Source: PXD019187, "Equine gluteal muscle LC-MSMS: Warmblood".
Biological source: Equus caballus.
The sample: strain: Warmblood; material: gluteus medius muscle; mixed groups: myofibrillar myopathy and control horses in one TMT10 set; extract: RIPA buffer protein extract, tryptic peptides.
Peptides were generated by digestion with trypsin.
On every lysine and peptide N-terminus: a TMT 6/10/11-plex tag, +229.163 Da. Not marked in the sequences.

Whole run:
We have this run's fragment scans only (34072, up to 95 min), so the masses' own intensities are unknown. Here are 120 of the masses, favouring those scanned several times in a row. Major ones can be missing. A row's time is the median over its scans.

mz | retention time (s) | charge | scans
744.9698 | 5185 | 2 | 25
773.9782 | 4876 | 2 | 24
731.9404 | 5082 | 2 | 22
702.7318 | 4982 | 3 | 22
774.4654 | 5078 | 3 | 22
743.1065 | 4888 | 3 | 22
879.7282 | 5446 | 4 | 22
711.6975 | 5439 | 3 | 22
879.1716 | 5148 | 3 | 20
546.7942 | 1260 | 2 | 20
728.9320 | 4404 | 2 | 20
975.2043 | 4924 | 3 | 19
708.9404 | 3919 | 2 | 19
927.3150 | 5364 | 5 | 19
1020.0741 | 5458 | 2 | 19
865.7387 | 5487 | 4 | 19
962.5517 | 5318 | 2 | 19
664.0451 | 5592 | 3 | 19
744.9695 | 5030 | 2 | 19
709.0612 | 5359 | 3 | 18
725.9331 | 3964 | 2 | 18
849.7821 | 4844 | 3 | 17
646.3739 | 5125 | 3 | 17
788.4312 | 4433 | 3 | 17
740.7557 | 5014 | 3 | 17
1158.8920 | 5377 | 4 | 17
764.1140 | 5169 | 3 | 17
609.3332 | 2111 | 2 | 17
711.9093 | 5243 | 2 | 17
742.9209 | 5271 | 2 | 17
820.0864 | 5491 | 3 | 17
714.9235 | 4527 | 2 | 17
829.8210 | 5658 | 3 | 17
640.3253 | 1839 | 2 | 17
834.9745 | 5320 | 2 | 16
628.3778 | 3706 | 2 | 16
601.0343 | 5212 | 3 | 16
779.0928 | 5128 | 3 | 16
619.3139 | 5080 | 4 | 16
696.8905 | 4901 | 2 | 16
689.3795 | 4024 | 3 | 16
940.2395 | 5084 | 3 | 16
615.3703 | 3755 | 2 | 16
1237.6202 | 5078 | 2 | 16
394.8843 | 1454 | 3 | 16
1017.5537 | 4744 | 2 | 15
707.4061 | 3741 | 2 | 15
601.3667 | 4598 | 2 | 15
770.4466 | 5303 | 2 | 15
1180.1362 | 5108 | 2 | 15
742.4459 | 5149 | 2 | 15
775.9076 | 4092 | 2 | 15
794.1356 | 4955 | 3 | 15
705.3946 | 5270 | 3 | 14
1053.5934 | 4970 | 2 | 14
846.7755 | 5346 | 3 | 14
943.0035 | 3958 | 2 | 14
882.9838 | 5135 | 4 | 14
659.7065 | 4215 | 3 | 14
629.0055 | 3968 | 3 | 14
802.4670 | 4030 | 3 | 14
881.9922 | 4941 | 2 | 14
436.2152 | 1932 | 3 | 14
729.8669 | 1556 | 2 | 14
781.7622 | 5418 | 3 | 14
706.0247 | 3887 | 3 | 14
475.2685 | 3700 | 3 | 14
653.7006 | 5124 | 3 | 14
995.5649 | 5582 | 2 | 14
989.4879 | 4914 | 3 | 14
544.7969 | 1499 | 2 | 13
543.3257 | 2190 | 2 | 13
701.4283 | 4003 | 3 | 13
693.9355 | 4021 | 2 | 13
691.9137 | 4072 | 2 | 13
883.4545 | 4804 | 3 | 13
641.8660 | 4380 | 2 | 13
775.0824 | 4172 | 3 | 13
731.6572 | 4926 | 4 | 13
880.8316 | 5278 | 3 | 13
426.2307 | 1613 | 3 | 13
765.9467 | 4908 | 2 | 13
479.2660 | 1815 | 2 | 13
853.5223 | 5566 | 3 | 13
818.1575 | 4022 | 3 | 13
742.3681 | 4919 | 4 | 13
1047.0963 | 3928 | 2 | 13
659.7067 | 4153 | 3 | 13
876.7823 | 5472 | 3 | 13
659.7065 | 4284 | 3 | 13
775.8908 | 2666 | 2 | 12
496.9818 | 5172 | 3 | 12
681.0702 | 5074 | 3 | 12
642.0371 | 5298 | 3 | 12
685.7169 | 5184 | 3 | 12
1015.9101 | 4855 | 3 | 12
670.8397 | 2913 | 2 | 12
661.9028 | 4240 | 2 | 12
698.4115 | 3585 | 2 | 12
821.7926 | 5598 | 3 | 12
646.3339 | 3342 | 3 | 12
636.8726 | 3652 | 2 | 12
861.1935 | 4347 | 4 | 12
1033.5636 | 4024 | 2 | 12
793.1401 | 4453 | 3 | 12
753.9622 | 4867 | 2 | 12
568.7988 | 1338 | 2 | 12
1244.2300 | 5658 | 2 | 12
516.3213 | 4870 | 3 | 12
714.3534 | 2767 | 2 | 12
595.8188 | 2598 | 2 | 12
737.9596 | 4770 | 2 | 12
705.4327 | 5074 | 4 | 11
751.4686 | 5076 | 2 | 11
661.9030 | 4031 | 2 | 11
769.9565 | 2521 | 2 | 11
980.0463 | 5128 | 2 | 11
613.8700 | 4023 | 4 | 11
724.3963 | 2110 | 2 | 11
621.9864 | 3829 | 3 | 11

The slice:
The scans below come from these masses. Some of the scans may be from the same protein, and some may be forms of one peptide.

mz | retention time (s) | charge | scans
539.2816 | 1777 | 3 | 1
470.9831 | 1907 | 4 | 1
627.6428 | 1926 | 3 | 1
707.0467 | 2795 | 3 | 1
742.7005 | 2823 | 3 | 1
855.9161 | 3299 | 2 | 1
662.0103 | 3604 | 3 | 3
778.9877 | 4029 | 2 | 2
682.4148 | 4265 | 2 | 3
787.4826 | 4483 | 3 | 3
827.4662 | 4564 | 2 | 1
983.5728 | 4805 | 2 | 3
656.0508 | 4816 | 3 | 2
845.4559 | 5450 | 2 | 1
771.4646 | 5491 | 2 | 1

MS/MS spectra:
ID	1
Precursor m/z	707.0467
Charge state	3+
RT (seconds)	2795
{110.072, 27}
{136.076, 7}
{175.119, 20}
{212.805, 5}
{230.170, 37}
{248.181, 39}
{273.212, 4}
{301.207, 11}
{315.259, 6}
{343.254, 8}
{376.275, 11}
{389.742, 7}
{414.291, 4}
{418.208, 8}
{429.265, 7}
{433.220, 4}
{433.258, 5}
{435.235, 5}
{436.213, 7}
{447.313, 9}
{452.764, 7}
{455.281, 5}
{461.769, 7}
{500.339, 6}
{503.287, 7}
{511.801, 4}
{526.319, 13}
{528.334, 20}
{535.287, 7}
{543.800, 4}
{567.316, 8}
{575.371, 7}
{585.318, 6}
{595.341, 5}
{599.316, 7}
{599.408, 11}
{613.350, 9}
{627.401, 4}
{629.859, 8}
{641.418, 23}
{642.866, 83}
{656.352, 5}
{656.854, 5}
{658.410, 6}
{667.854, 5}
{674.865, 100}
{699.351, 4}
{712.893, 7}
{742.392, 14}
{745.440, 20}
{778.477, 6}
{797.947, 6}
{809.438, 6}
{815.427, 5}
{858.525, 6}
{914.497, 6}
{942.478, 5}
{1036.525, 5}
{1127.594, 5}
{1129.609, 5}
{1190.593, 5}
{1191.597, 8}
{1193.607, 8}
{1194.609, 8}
Candidate peptides:
1. AGAVLHSGM[Oxidation]QISM[Oxidation]QAK (near certain, 99%)
Source protein: Mitogen-activated protein kinase kinase kinase 20 (MAP3K20, A0A3Q2LJQ7)
Assignments:
mz,ion
376.275,y1
447.313,y2
575.371,y3
809.438,y5
301.207,b1
429.265,b3
528.334,b4
641.418,b5
778.477,b6
389.742,b6^2+
433.258,b7^2+
461.769,b8^2+
535.287,b9^2+
599.316,b10^2+
658.410,y4-CH4SO
745.440,y5-CH4SO
858.525,y6-CH4SO
452.764,b8-H2O^2+
273.212,a1
500.339,a4
110.072,imm(H)
230.170,cleaved tag

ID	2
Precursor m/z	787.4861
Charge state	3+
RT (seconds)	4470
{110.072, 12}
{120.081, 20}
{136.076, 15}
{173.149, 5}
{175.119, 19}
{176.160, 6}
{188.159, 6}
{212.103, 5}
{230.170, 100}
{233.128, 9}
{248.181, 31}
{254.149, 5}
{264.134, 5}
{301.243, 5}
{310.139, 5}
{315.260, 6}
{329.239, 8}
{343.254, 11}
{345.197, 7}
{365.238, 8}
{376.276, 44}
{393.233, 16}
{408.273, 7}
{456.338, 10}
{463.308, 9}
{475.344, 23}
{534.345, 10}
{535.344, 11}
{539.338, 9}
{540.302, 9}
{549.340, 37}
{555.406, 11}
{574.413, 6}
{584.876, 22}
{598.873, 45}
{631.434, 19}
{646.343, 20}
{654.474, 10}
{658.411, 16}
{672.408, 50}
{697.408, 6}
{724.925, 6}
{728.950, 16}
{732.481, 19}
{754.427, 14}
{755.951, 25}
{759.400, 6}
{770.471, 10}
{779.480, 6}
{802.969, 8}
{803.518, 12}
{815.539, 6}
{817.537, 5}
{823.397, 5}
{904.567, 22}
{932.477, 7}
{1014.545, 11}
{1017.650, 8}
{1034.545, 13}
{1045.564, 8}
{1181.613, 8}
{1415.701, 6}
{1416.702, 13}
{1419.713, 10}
Candidate peptides:
1. DIKPANVFITATGVVK (near certain, 99%)
Source protein: NEK6-subfamily protein kinase (NEK7, A0A9L0SN37)
Assignments:
mz,ion
376.276,y1
475.344,y2
574.413,y3
631.434,y4
732.481,y5
803.518,y6
904.567,y7
1017.650,y8
345.197,b1
815.539,b3
408.273,b3^2+
549.340,b6^2+
598.873,b7^2+
672.408,b8^2+
728.950,b9^2+
779.480,b10^2+
770.471,b10-H2O^2+
120.081,imm(F)
230.170,cleaved tag

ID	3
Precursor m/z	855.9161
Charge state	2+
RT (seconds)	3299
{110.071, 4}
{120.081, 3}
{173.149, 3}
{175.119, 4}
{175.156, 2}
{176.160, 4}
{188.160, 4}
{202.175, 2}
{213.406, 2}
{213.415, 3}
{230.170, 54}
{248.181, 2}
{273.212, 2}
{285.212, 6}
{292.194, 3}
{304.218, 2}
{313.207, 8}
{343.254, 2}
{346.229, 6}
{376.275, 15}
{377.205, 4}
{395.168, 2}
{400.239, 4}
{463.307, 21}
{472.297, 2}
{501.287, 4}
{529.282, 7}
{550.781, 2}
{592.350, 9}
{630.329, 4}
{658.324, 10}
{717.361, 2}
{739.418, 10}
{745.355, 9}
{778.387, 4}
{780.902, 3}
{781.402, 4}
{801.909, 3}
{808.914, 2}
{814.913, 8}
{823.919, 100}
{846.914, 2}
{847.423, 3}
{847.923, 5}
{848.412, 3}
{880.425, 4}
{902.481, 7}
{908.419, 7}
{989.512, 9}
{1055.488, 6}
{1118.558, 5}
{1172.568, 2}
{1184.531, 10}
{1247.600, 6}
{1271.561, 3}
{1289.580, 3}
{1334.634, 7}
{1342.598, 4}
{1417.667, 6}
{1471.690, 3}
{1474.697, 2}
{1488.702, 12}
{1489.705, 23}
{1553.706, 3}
Candidate peptides:
1. M[Oxidation]SEESYFESK (near certain, 99%)
Source protein: Mitogen-activated protein kinase kinase kinase 20 (MAP3K20, A0A3Q2LJQ7)
Assignments:
mz,ion
376.275,y1
463.307,y2
592.350,y3
739.418,y4
902.481,y5
989.512,y6
1118.558,y7
1247.600,y8
1334.634,y9
377.205,b1
550.781,y7-H2O^2+
400.239,b2-CH4SO
529.282,b3-CH4SO
658.324,b4-CH4SO
745.355,b5-CH4SO
908.419,b6-CH4SO
1055.488,b7-CH4SO
1184.531,b8-CH4SO
1271.561,b9-CH4SO
823.919,parent-CH4SO^2+
846.914,parent-H2O^2+
120.081,imm(F)
230.170,cleaved tag
847.423,parent-H2O^2+ isotope
847.923,parent-H2O^2+ 2nd isotope

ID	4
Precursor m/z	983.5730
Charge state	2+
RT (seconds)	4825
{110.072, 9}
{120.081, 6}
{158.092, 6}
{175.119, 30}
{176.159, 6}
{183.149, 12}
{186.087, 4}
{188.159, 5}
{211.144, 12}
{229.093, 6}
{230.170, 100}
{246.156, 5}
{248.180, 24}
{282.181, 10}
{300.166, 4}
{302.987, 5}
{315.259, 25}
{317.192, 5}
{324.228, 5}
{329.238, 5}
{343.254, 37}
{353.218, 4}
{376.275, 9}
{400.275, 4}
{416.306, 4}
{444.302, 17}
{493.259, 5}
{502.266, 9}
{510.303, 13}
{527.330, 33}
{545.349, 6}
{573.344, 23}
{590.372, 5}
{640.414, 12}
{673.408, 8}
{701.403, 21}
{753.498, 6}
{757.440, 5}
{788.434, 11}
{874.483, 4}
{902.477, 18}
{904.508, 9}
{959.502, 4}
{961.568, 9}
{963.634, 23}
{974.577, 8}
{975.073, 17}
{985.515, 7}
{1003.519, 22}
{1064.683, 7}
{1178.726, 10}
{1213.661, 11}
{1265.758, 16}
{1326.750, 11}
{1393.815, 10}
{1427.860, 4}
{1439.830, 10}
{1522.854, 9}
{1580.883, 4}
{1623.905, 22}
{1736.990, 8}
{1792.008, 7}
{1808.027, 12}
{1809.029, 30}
Candidate peptides:
1. LTEQSNTPLLLPLAAR (near certain, 99%)
Source protein: Mitogen-activated protein kinase kinase kinase 20 (MAP3K20, A0A3Q2LJQ7)
Assignments:
mz,ion
175.119,y1
246.156,y2
317.192,y3
527.330,y5
640.414,y6
753.498,y7
963.634,y9
1064.683,y10
1178.726,y11
1265.758,y12
1393.815,y13
1522.854,y14
1623.905,y15
343.254,b1
444.302,b2
573.344,b3
701.403,b4
788.434,b5
902.477,b6
1003.519,b7
1213.661,b9
1326.750,b10
1439.830,b11
158.092,y1-NH3
300.166,y3-NH3
510.303,y5-NH3
985.515,b7-H2O
315.259,a1
416.306,a2
545.349,a3
673.408,a4
874.483,a6
974.577,parent-H2O^2+
975.073,parent-NH3^2+
183.149,internal PL-CO
211.144,internal PL
282.181,internal PLA
324.228,internal PLL
353.218,internal PLAA
230.170,cleaved tag

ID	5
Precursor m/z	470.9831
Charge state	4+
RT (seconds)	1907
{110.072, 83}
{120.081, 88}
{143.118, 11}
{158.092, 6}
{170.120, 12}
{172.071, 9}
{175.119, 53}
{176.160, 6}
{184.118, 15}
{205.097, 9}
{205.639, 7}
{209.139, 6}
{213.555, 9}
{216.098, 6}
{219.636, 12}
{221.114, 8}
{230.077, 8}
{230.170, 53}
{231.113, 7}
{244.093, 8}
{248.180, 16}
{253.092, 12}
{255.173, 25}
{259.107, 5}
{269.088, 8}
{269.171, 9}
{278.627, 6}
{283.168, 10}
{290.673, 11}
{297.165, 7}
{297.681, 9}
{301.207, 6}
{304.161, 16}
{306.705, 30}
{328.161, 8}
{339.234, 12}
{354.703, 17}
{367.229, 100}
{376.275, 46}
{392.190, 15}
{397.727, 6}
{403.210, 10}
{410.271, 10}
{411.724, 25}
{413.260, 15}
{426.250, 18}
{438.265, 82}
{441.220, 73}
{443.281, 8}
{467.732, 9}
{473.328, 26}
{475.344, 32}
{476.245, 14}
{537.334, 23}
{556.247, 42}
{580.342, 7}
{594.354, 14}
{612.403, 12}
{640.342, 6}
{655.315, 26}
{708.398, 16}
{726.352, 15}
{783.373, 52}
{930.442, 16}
Candidate peptides:
1. HAVGNNEFGAVDHER (near certain, 99%)
Source protein: [Pyruvate dehydrogenase [acetyl-transferring]]-phosphatase 1, mitochondrial (PDP1, A0A5F5PN82)
Assignments:
mz,ion
175.119,y1
304.161,y2
441.220,y3
221.114,y3^2+
556.247,y4
278.627,y4^2+
655.315,y5
328.161,y5^2+
726.352,y6
783.373,y7
392.190,y7^2+
930.442,y8
367.229,b1
184.118,b1^2+
438.265,b2
219.636,b2^2+
537.334,b3
269.171,b3^2+
594.354,b4
297.681,b4^2+
708.398,b5
354.703,b5^2+
411.724,b6^2+
476.245,b7^2+
158.092,y1-NH3
403.210,b6-NH3^2+
467.732,b7-NH3^2+
339.234,a1
410.271,a2
172.071,internal GN
205.097,internal FG
216.098,internal NE-CO
244.093,internal NE
253.092,internal DH
110.072,imm(H)
120.081,imm(F)
230.170,cleaved tag

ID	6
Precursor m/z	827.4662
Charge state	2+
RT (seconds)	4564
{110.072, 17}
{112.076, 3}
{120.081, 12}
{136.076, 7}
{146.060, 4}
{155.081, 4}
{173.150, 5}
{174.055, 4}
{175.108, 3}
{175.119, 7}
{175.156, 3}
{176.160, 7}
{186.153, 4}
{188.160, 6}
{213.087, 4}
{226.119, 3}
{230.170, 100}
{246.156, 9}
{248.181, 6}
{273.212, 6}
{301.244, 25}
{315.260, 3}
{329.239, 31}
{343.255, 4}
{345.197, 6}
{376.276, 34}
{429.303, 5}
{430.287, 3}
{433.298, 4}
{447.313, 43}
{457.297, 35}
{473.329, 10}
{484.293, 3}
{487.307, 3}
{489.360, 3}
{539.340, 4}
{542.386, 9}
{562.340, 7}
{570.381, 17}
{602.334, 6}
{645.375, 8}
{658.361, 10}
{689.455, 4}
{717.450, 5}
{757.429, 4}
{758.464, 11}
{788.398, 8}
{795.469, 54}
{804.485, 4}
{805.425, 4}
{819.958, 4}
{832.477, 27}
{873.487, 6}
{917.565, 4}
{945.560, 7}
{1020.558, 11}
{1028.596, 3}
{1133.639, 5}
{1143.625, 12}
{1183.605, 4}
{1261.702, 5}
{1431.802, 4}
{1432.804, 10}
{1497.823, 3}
Candidate peptides:
1. VQIFDLM[Oxidation]DAK (near certain, 99%)
Source protein: NEK6-subfamily protein kinase (NEK7, A0A9L0SN37)
Assignments:
mz,ion
376.276,y1
447.313,y2
562.340,y3
329.239,b1
457.297,b2
570.381,b3
717.450,b4
832.477,b5
945.560,b6
430.287,y2-NH3
645.375,y4-CH4SO
758.464,y5-CH4SO
805.425,y5-NH3
873.487,y6-CH4SO
1020.558,y7-CH4SO
1133.639,y8-CH4SO
1261.702,y9-CH4SO
1028.596,b7-CH4SO
1143.625,b8-CH4SO
301.244,a1
429.303,a2
542.386,a3
689.455,a4
804.485,a5
917.565,a6
795.469,parent-CH4SO^2+
120.081,imm(F)
230.170,cleaved tag

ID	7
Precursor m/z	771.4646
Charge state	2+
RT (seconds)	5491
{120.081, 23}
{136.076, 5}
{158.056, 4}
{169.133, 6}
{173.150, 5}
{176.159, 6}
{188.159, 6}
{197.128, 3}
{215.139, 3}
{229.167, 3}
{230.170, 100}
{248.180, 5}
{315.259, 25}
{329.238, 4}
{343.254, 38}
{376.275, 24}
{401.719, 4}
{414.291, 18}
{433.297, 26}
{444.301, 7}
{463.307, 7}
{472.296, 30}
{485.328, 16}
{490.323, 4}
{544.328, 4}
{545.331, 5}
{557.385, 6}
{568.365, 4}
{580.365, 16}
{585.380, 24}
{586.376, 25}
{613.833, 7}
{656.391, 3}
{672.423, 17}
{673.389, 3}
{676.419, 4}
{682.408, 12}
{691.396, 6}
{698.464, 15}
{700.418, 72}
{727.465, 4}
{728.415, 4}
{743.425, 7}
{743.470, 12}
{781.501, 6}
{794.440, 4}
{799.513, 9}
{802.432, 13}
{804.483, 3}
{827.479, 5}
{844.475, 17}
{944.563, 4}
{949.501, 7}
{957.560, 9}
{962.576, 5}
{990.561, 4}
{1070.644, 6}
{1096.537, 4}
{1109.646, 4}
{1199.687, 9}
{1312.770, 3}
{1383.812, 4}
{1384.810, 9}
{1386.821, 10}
Candidate peptides:
1. IELLTYFGK (near certain, 99%)
Source protein: 2',3'-cyclic-nucleotide 3'-phosphodiesterase (CNP, A0A5F5PLR4)
Assignments:
mz,ion
376.275,y1
433.297,y2
580.365,y3
743.425,y4
844.475,y5
957.560,y6
1070.644,y7
1199.687,y8
343.254,b1
472.296,b2
585.380,b3
698.464,b4
799.513,b5
962.576,b6
1109.646,b7
781.501,b5-H2O
944.563,b6-H2O
315.259,a1
444.301,a2
557.385,a3
197.128,internal LT-H2O
215.139,internal LT
120.081,imm(F)
136.076,imm(Y)
230.170,cleaved tag

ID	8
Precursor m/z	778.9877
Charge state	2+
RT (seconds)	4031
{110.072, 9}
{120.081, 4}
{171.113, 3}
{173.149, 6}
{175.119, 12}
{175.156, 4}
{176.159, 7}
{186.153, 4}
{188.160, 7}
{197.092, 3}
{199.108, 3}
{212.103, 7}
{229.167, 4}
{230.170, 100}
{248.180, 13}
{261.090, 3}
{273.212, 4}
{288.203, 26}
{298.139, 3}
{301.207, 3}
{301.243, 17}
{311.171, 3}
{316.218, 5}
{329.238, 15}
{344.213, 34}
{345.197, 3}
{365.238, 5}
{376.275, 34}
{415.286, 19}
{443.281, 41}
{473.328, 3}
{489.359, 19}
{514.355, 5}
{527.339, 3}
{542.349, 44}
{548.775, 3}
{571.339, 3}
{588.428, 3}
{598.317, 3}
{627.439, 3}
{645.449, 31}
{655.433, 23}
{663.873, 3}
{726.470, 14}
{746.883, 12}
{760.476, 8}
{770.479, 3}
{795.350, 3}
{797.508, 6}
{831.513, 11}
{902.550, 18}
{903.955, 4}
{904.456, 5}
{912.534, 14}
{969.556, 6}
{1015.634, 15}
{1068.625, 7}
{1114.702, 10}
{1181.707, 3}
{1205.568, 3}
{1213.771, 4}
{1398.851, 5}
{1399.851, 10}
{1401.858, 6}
Candidate peptides:
1. NVVIAADGVLK (near certain, 99%)
Source protein: Mitogen-activated protein kinase kinase kinase 20 (MAP3K20, A0A3Q2LJQ7)
Assignments:
mz,ion
376.275,y1
489.359,y2
588.428,y3
645.449,y4
760.476,y5
831.513,y6
902.550,y7
1015.634,y8
1114.702,y9
1213.771,y10
344.213,b1
443.281,b2
542.349,b3
655.433,b4
726.470,b5
797.508,b6
912.534,b7
969.556,b8
1068.625,b9
1181.707,b10
627.439,y4-H2O
316.218,a1
415.286,a2
514.355,a3
770.479,parent-NH3^2+
230.170,cleaved tag

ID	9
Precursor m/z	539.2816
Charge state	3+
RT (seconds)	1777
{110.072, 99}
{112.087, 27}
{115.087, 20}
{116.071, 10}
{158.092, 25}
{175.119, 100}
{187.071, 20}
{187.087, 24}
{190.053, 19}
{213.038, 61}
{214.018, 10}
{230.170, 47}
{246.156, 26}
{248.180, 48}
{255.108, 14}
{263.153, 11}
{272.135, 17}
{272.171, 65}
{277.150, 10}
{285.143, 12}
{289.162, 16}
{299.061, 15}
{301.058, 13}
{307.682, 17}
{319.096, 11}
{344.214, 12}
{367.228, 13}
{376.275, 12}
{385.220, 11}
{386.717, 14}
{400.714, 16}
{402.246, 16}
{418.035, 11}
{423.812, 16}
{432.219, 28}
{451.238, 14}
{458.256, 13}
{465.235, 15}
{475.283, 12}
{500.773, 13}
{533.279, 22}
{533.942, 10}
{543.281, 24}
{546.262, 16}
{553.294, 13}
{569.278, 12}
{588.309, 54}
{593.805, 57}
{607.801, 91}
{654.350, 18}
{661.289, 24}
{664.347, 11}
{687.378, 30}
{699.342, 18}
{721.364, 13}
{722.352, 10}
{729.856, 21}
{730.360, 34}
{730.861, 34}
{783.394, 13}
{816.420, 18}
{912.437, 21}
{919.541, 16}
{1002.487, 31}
Candidate peptides:
1. GGNRGEEVGELNR (near certain, 99%)
Source protein: 2',3'-cyclic-nucleotide 3'-phosphodiesterase (CNP, A0A5F5PLR4)
Assignments:
mz,ion
175.119,y1
289.162,y2
402.246,y3
588.309,y5
687.378,y6
816.420,y7
1002.487,y9
344.214,b2
458.256,b3
307.682,b4^2+
400.714,b6^2+
465.235,b7^2+
543.281,b9^2+
607.801,b10^2+
664.347,b11^2+
721.364,b12^2+
158.092,y1-NH3
272.135,y2-NH3
385.220,y3-NH3
654.350,b5-NH3
783.394,b6-NH3
912.437,b7-NH3
533.279,parent-H2O^3+
112.087,imm(R-NH3)
230.170,cleaved tag

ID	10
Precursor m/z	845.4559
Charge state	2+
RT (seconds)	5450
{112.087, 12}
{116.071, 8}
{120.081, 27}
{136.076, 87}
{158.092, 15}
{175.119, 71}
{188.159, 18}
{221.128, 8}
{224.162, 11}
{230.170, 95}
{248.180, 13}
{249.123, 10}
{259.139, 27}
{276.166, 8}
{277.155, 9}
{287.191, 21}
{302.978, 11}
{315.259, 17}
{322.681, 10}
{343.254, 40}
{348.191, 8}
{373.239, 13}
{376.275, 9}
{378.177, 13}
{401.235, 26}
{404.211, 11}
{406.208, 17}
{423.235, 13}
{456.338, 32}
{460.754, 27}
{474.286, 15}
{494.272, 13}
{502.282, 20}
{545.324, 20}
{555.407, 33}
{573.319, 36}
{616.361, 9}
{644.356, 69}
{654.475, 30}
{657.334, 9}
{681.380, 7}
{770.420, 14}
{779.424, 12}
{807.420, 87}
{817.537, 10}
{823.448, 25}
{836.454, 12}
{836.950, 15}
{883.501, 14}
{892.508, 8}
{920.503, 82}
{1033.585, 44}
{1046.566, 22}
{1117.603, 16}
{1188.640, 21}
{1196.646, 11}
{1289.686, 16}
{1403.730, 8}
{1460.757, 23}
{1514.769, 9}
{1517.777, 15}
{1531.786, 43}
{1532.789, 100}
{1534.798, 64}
Candidate peptides:
1. GNTAAYLLYAFTR (near certain, 99%)
Source protein: Arginine--tRNA ligase, cytoplasmic (RARS1, A0A9L0SLE7)
Assignments:
mz,ion
175.119,y1
276.166,y2
423.235,y3
494.272,y4
657.334,y5
770.420,y6
883.501,y7
1046.566,y8
1117.603,y9
1188.640,y10
1289.686,y11
1403.730,y12
287.191,b1
401.235,b2
502.282,b3
573.319,b4
644.356,b5
807.420,b6
920.503,b7
1033.585,b8
1196.646,b9
158.092,y1-NH3
259.139,y2-NH3
406.208,y3-NH3
373.239,a2
474.286,a3
545.324,a4
616.361,a5
779.424,a6
892.508,a7
836.454,parent-H2O^2+
836.950,parent-NH3^2+
221.128,internal FT-CO
249.123,internal FT
277.155,internal YL
348.191,internal AYL
112.087,imm(R-NH3)
120.081,imm(F)
136.076,imm(Y)
230.170,cleaved tag

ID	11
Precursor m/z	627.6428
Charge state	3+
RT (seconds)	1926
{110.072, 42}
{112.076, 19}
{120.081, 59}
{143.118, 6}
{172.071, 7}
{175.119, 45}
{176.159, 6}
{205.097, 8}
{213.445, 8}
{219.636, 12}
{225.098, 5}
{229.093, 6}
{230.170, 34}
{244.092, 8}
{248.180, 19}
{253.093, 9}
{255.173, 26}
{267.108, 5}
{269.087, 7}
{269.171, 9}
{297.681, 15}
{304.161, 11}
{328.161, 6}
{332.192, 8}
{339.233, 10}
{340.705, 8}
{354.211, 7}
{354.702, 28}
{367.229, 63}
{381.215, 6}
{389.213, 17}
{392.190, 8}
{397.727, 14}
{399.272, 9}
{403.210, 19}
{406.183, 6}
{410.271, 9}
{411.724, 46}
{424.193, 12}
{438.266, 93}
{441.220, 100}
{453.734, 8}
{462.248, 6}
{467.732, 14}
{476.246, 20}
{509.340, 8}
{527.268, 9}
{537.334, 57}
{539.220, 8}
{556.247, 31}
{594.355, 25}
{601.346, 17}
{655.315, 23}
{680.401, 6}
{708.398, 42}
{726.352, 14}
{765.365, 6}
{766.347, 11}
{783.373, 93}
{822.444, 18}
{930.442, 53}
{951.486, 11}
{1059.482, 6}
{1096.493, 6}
Same neutral mass as scan 5, in a different charge state and at about the same time. Shared peaks include that scan's y3, y4, y5, y5^2+, y6, y7, y7^2+ and y8.
Candidate peptides:
1. HAVGNNEFGAVDHER (near certain, 99%)
Source protein: [Pyruvate dehydrogenase [acetyl-transferring]]-phosphatase 1, mitochondrial (PDP1, A0A5F5PN82)
Assignments:
mz,ion
175.119,y1
304.161,y2
441.220,y3
556.247,y4
655.315,y5
328.161,y5^2+
726.352,y6
783.373,y7
392.190,y7^2+
930.442,y8
1059.482,y9
367.229,b1
438.266,b2
219.636,b2^2+
537.334,b3
269.171,b3^2+
594.355,b4
297.681,b4^2+
708.398,b5
354.702,b5^2+
822.444,b6
411.724,b6^2+
951.486,b7
476.246,b7^2+
424.193,y3-NH3
539.220,y4-NH3
765.365,y7-H2O
766.347,y7-NH3
403.210,b6-NH3^2+
467.732,b7-NH3^2+
339.233,a1
410.271,a2
509.340,a3
680.401,a5
172.071,internal GN
205.097,internal FG
225.098,internal DH-CO
229.093,internal NN
244.092,internal NE
253.093,internal DH
267.108,internal HE
110.072,imm(H)
120.081,imm(F)
230.170,cleaved tag

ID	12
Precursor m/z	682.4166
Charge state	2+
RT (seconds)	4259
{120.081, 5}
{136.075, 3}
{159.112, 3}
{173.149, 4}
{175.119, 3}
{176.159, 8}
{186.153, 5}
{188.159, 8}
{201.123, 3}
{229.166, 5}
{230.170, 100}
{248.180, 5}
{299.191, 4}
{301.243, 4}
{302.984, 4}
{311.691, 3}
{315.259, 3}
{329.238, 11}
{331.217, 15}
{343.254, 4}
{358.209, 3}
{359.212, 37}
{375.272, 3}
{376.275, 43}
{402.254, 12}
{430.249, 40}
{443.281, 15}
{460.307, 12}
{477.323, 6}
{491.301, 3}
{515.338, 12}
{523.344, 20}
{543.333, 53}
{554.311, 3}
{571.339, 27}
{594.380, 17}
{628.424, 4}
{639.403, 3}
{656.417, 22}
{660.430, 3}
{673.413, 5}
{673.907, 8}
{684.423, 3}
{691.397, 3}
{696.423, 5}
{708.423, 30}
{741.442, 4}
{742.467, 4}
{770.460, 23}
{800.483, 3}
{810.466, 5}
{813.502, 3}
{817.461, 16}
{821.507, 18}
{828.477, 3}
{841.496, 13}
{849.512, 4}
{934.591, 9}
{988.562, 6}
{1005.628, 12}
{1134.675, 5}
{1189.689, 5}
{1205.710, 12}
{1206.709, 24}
Candidate peptides:
1. EALINAFK (near certain, 99%)
Source protein: [Pyruvate dehydrogenase [acetyl-transferring]]-phosphatase 1, mitochondrial (PDP1, A0A5F5PN82)
Assignments:
mz,ion
376.275,y1
523.344,y2
594.380,y3
708.423,y4
821.507,y5
934.591,y6
1005.628,y7
359.212,b1
430.249,b2
543.333,b3
656.417,b4
770.460,b5
841.496,b6
988.562,b7
691.397,y4-NH3
331.217,a1
402.254,a2
515.338,a3
628.424,a4
742.467,a5
813.502,a6
673.413,parent-H2O^2+
673.907,parent-NH3^2+
120.081,imm(F)
230.170,cleaved tag

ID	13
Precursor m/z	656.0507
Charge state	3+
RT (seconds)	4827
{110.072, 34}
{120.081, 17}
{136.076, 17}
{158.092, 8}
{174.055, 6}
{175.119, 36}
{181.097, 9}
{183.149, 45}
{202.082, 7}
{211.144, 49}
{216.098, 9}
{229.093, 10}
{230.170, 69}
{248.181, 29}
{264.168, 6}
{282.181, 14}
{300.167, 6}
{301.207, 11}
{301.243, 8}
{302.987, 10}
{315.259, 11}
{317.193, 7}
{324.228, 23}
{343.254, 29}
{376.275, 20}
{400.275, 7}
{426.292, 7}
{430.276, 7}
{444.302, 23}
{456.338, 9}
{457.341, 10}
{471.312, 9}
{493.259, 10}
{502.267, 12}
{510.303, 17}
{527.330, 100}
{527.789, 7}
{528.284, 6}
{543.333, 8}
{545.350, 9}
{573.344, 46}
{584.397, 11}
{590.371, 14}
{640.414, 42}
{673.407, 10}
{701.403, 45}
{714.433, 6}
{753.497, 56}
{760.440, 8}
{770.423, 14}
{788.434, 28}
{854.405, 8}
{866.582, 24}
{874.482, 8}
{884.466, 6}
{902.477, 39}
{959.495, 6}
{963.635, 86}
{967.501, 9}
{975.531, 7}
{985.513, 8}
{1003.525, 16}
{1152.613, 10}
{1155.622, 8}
The same neutral mass as scan 4, at another charge and at about the same time. Shared peaks include scan 4's b6, b7, y1, y3, y5, y6, y7 and y9.
Candidate peptides:
1. LTEQSNTPLLLPLAAR (near certain, 99%)
Source protein: Mitogen-activated protein kinase kinase kinase 20 (MAP3K20, A0A3Q2LJQ7)
Assignments:
mz,ion
175.119,y1
317.193,y3
430.276,y4
527.330,y5
264.168,y5^2+
640.414,y6
753.497,y7
866.582,y8
963.635,y9
343.254,b1
444.302,b2
573.344,b3
701.403,b4
788.434,b5
902.477,b6
1003.525,b7
158.092,y1-NH3
300.167,y3-NH3
510.303,y5-NH3
426.292,b2-H2O
770.423,b5-H2O
884.466,b6-H2O
985.513,b7-H2O
315.259,a1
545.350,a3
673.407,a4
760.440,a5
874.482,a6
975.531,a7
183.149,internal PL-CO
202.082,internal SN
211.144,internal PL
216.098,internal QS
282.181,internal PLA
324.228,internal PLL
230.170,cleaved tag

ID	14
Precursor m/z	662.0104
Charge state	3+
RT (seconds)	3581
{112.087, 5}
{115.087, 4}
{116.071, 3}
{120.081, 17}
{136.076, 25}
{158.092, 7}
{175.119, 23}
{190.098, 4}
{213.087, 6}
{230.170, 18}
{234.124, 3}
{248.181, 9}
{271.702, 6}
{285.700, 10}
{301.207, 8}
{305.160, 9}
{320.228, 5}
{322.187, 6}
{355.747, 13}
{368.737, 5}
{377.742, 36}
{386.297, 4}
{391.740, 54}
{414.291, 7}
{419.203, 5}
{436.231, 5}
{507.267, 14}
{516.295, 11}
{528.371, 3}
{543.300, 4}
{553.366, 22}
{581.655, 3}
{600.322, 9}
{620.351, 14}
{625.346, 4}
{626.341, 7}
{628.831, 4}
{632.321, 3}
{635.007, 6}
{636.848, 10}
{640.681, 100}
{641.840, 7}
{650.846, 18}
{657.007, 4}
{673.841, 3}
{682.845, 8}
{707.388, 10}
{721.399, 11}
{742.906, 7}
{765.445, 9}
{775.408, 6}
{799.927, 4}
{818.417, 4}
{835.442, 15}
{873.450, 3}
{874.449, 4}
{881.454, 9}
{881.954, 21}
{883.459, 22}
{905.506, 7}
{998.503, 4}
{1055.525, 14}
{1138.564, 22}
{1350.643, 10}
Candidate peptides:
1. ALRPDM[Oxidation]GYNTLANFR (near certain, 99%)
Source protein: NEK6-subfamily protein kinase (NEK7, A0A9L0SN37)
Assignments:
mz,ion
175.119,y1
322.187,y2
436.231,y3
507.267,y4
620.351,y5
721.399,y6
835.442,y7
998.503,y8
1055.525,y9
301.207,b1
414.291,b2
285.700,b3^2+
391.740,b5^2+
632.321,b9^2+
682.845,b10^2+
158.092,y1-NH3
305.160,y2-NH3
419.203,y3-NH3
818.417,y7-NH3
1138.564,y10-CH4SO
1350.643,y12-CH4SO
553.366,b3-NH3
765.445,b5-NH3
673.841,b10-H2O^2+
386.297,a2
640.681,parent-CH4SO^3+
213.087,internal PD
112.087,imm(R-NH3)
120.081,imm(F)
136.076,imm(Y)
230.170,cleaved tag

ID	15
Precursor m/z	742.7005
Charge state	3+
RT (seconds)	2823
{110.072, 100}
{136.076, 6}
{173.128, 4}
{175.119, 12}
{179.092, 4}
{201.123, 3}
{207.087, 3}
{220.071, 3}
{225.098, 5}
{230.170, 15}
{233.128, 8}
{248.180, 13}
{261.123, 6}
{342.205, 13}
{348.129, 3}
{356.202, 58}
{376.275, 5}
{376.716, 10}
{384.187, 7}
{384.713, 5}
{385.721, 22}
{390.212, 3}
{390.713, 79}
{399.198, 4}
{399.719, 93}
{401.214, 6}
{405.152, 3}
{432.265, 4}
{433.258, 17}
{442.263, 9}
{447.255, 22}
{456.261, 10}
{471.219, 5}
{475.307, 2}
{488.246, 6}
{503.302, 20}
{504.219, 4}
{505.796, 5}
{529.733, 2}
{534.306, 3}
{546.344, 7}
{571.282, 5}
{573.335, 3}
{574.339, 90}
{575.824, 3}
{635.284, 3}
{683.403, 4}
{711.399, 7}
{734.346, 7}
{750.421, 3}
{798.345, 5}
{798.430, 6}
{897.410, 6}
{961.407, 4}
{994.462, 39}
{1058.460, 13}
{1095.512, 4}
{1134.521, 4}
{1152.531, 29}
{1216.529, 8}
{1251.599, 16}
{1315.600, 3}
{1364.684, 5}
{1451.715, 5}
Candidate peptides:
1. TTAAHSLVGTPYYM[Oxidation]SPER (near certain, 99%)
Source protein: NEK6-subfamily protein kinase (NEK7, A0A9L0SN37)
Assignments:
mz,ion
175.119,y1
401.214,y3
488.246,y4
635.284,y5
798.345,y6
961.407,y7
1058.460,y8
529.733,y8^2+
1216.529,y10
1315.600,y11
432.265,b2
503.302,b3
574.339,b4
711.399,b5
356.202,b5^2+
798.430,b6
399.719,b6^2+
456.261,b7^2+
505.796,b8^2+
534.306,b9^2+
384.187,y3-NH3
471.219,y4-NH3
571.282,y5-CH4SO
734.346,y6-CH4SO
897.410,y7-CH4SO
994.462,y8-CH4SO
1095.512,y9-CH4SO
1152.531,y10-CH4SO
1251.599,y11-CH4SO
1364.684,y12-CH4SO
1451.715,y13-CH4SO
390.713,b6-H2O^2+
447.255,b7-H2O^2+
575.824,b10-H2O^2+
475.307,a3
546.344,a4
683.403,a5
173.128,internal SL-CO
201.123,internal SL
207.087,internal HS-H2O
225.098,internal HS
233.128,internal PY-CO
261.123,internal PY
110.072,imm(H)
136.076,imm(Y)
230.170,cleaved tag

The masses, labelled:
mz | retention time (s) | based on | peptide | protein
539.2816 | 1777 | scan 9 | GGNRGEEVGELNR | CNP
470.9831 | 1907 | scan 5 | HAVGNNEFGAVDHER | PDP1
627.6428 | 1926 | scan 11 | HAVGNNEFGAVDHER | PDP1
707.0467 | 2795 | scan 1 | AGAVLHSGM[Oxidation]QISM[Oxidation]QAK | MAP3K20
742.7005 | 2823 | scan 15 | TTAAHSLVGTPYYM[Oxidation]SPER | NEK7
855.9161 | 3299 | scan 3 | M[Oxidation]SEESYFESK | MAP3K20
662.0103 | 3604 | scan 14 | ALRPDM[Oxidation]GYNTLANFR | NEK7
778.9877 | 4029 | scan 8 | NVVIAADGVLK | MAP3K20
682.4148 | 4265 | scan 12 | EALINAFK | PDP1
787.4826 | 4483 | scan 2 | DIKPANVFITATGVVK | NEK7
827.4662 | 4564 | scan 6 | VQIFDLM[Oxidation]DAK | NEK7
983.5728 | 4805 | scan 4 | LTEQSNTPLLLPLAAR | MAP3K20
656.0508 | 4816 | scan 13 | LTEQSNTPLLLPLAAR | MAP3K20
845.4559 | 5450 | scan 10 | GNTAAYLLYAFTR | RARS1
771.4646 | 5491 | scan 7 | IELLTYFGK | CNP

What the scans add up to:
- Scans 1, 3, 4, 8 and 13: 4 peptides of Mitogen-activated protein kinase kinase kinase 20 (MAP3K20, A0A3Q2LJQ7). These scans cover residues 157-167, 341-366 and 411-426 of its 476 residues.
- Scans 2, 6, 14 and 15: 4 peptides of NEK6-subfamily protein kinase (NEK7, A0A9L0SN37). These scans cover residues 205-219, 249-258, 345-360 and 374-391 of its 486 residues.
- Scans 5, 11 and 12: 2 peptides of [Pyruvate dehydrogenase [acetyl-transferring]]-phosphatase 1, mitochondrial (PDP1, A0A5F5PN82). These scans cover residues 448-455 and 699-713 of its 751 residues.
- Scans 7 and 9: 2 peptides of 2',3'-cyclic-nucleotide 3'-phosphodiesterase (CNP, A0A5F5PLR4). These scans cover residues 267-275 and 388-400 of its 452 residues.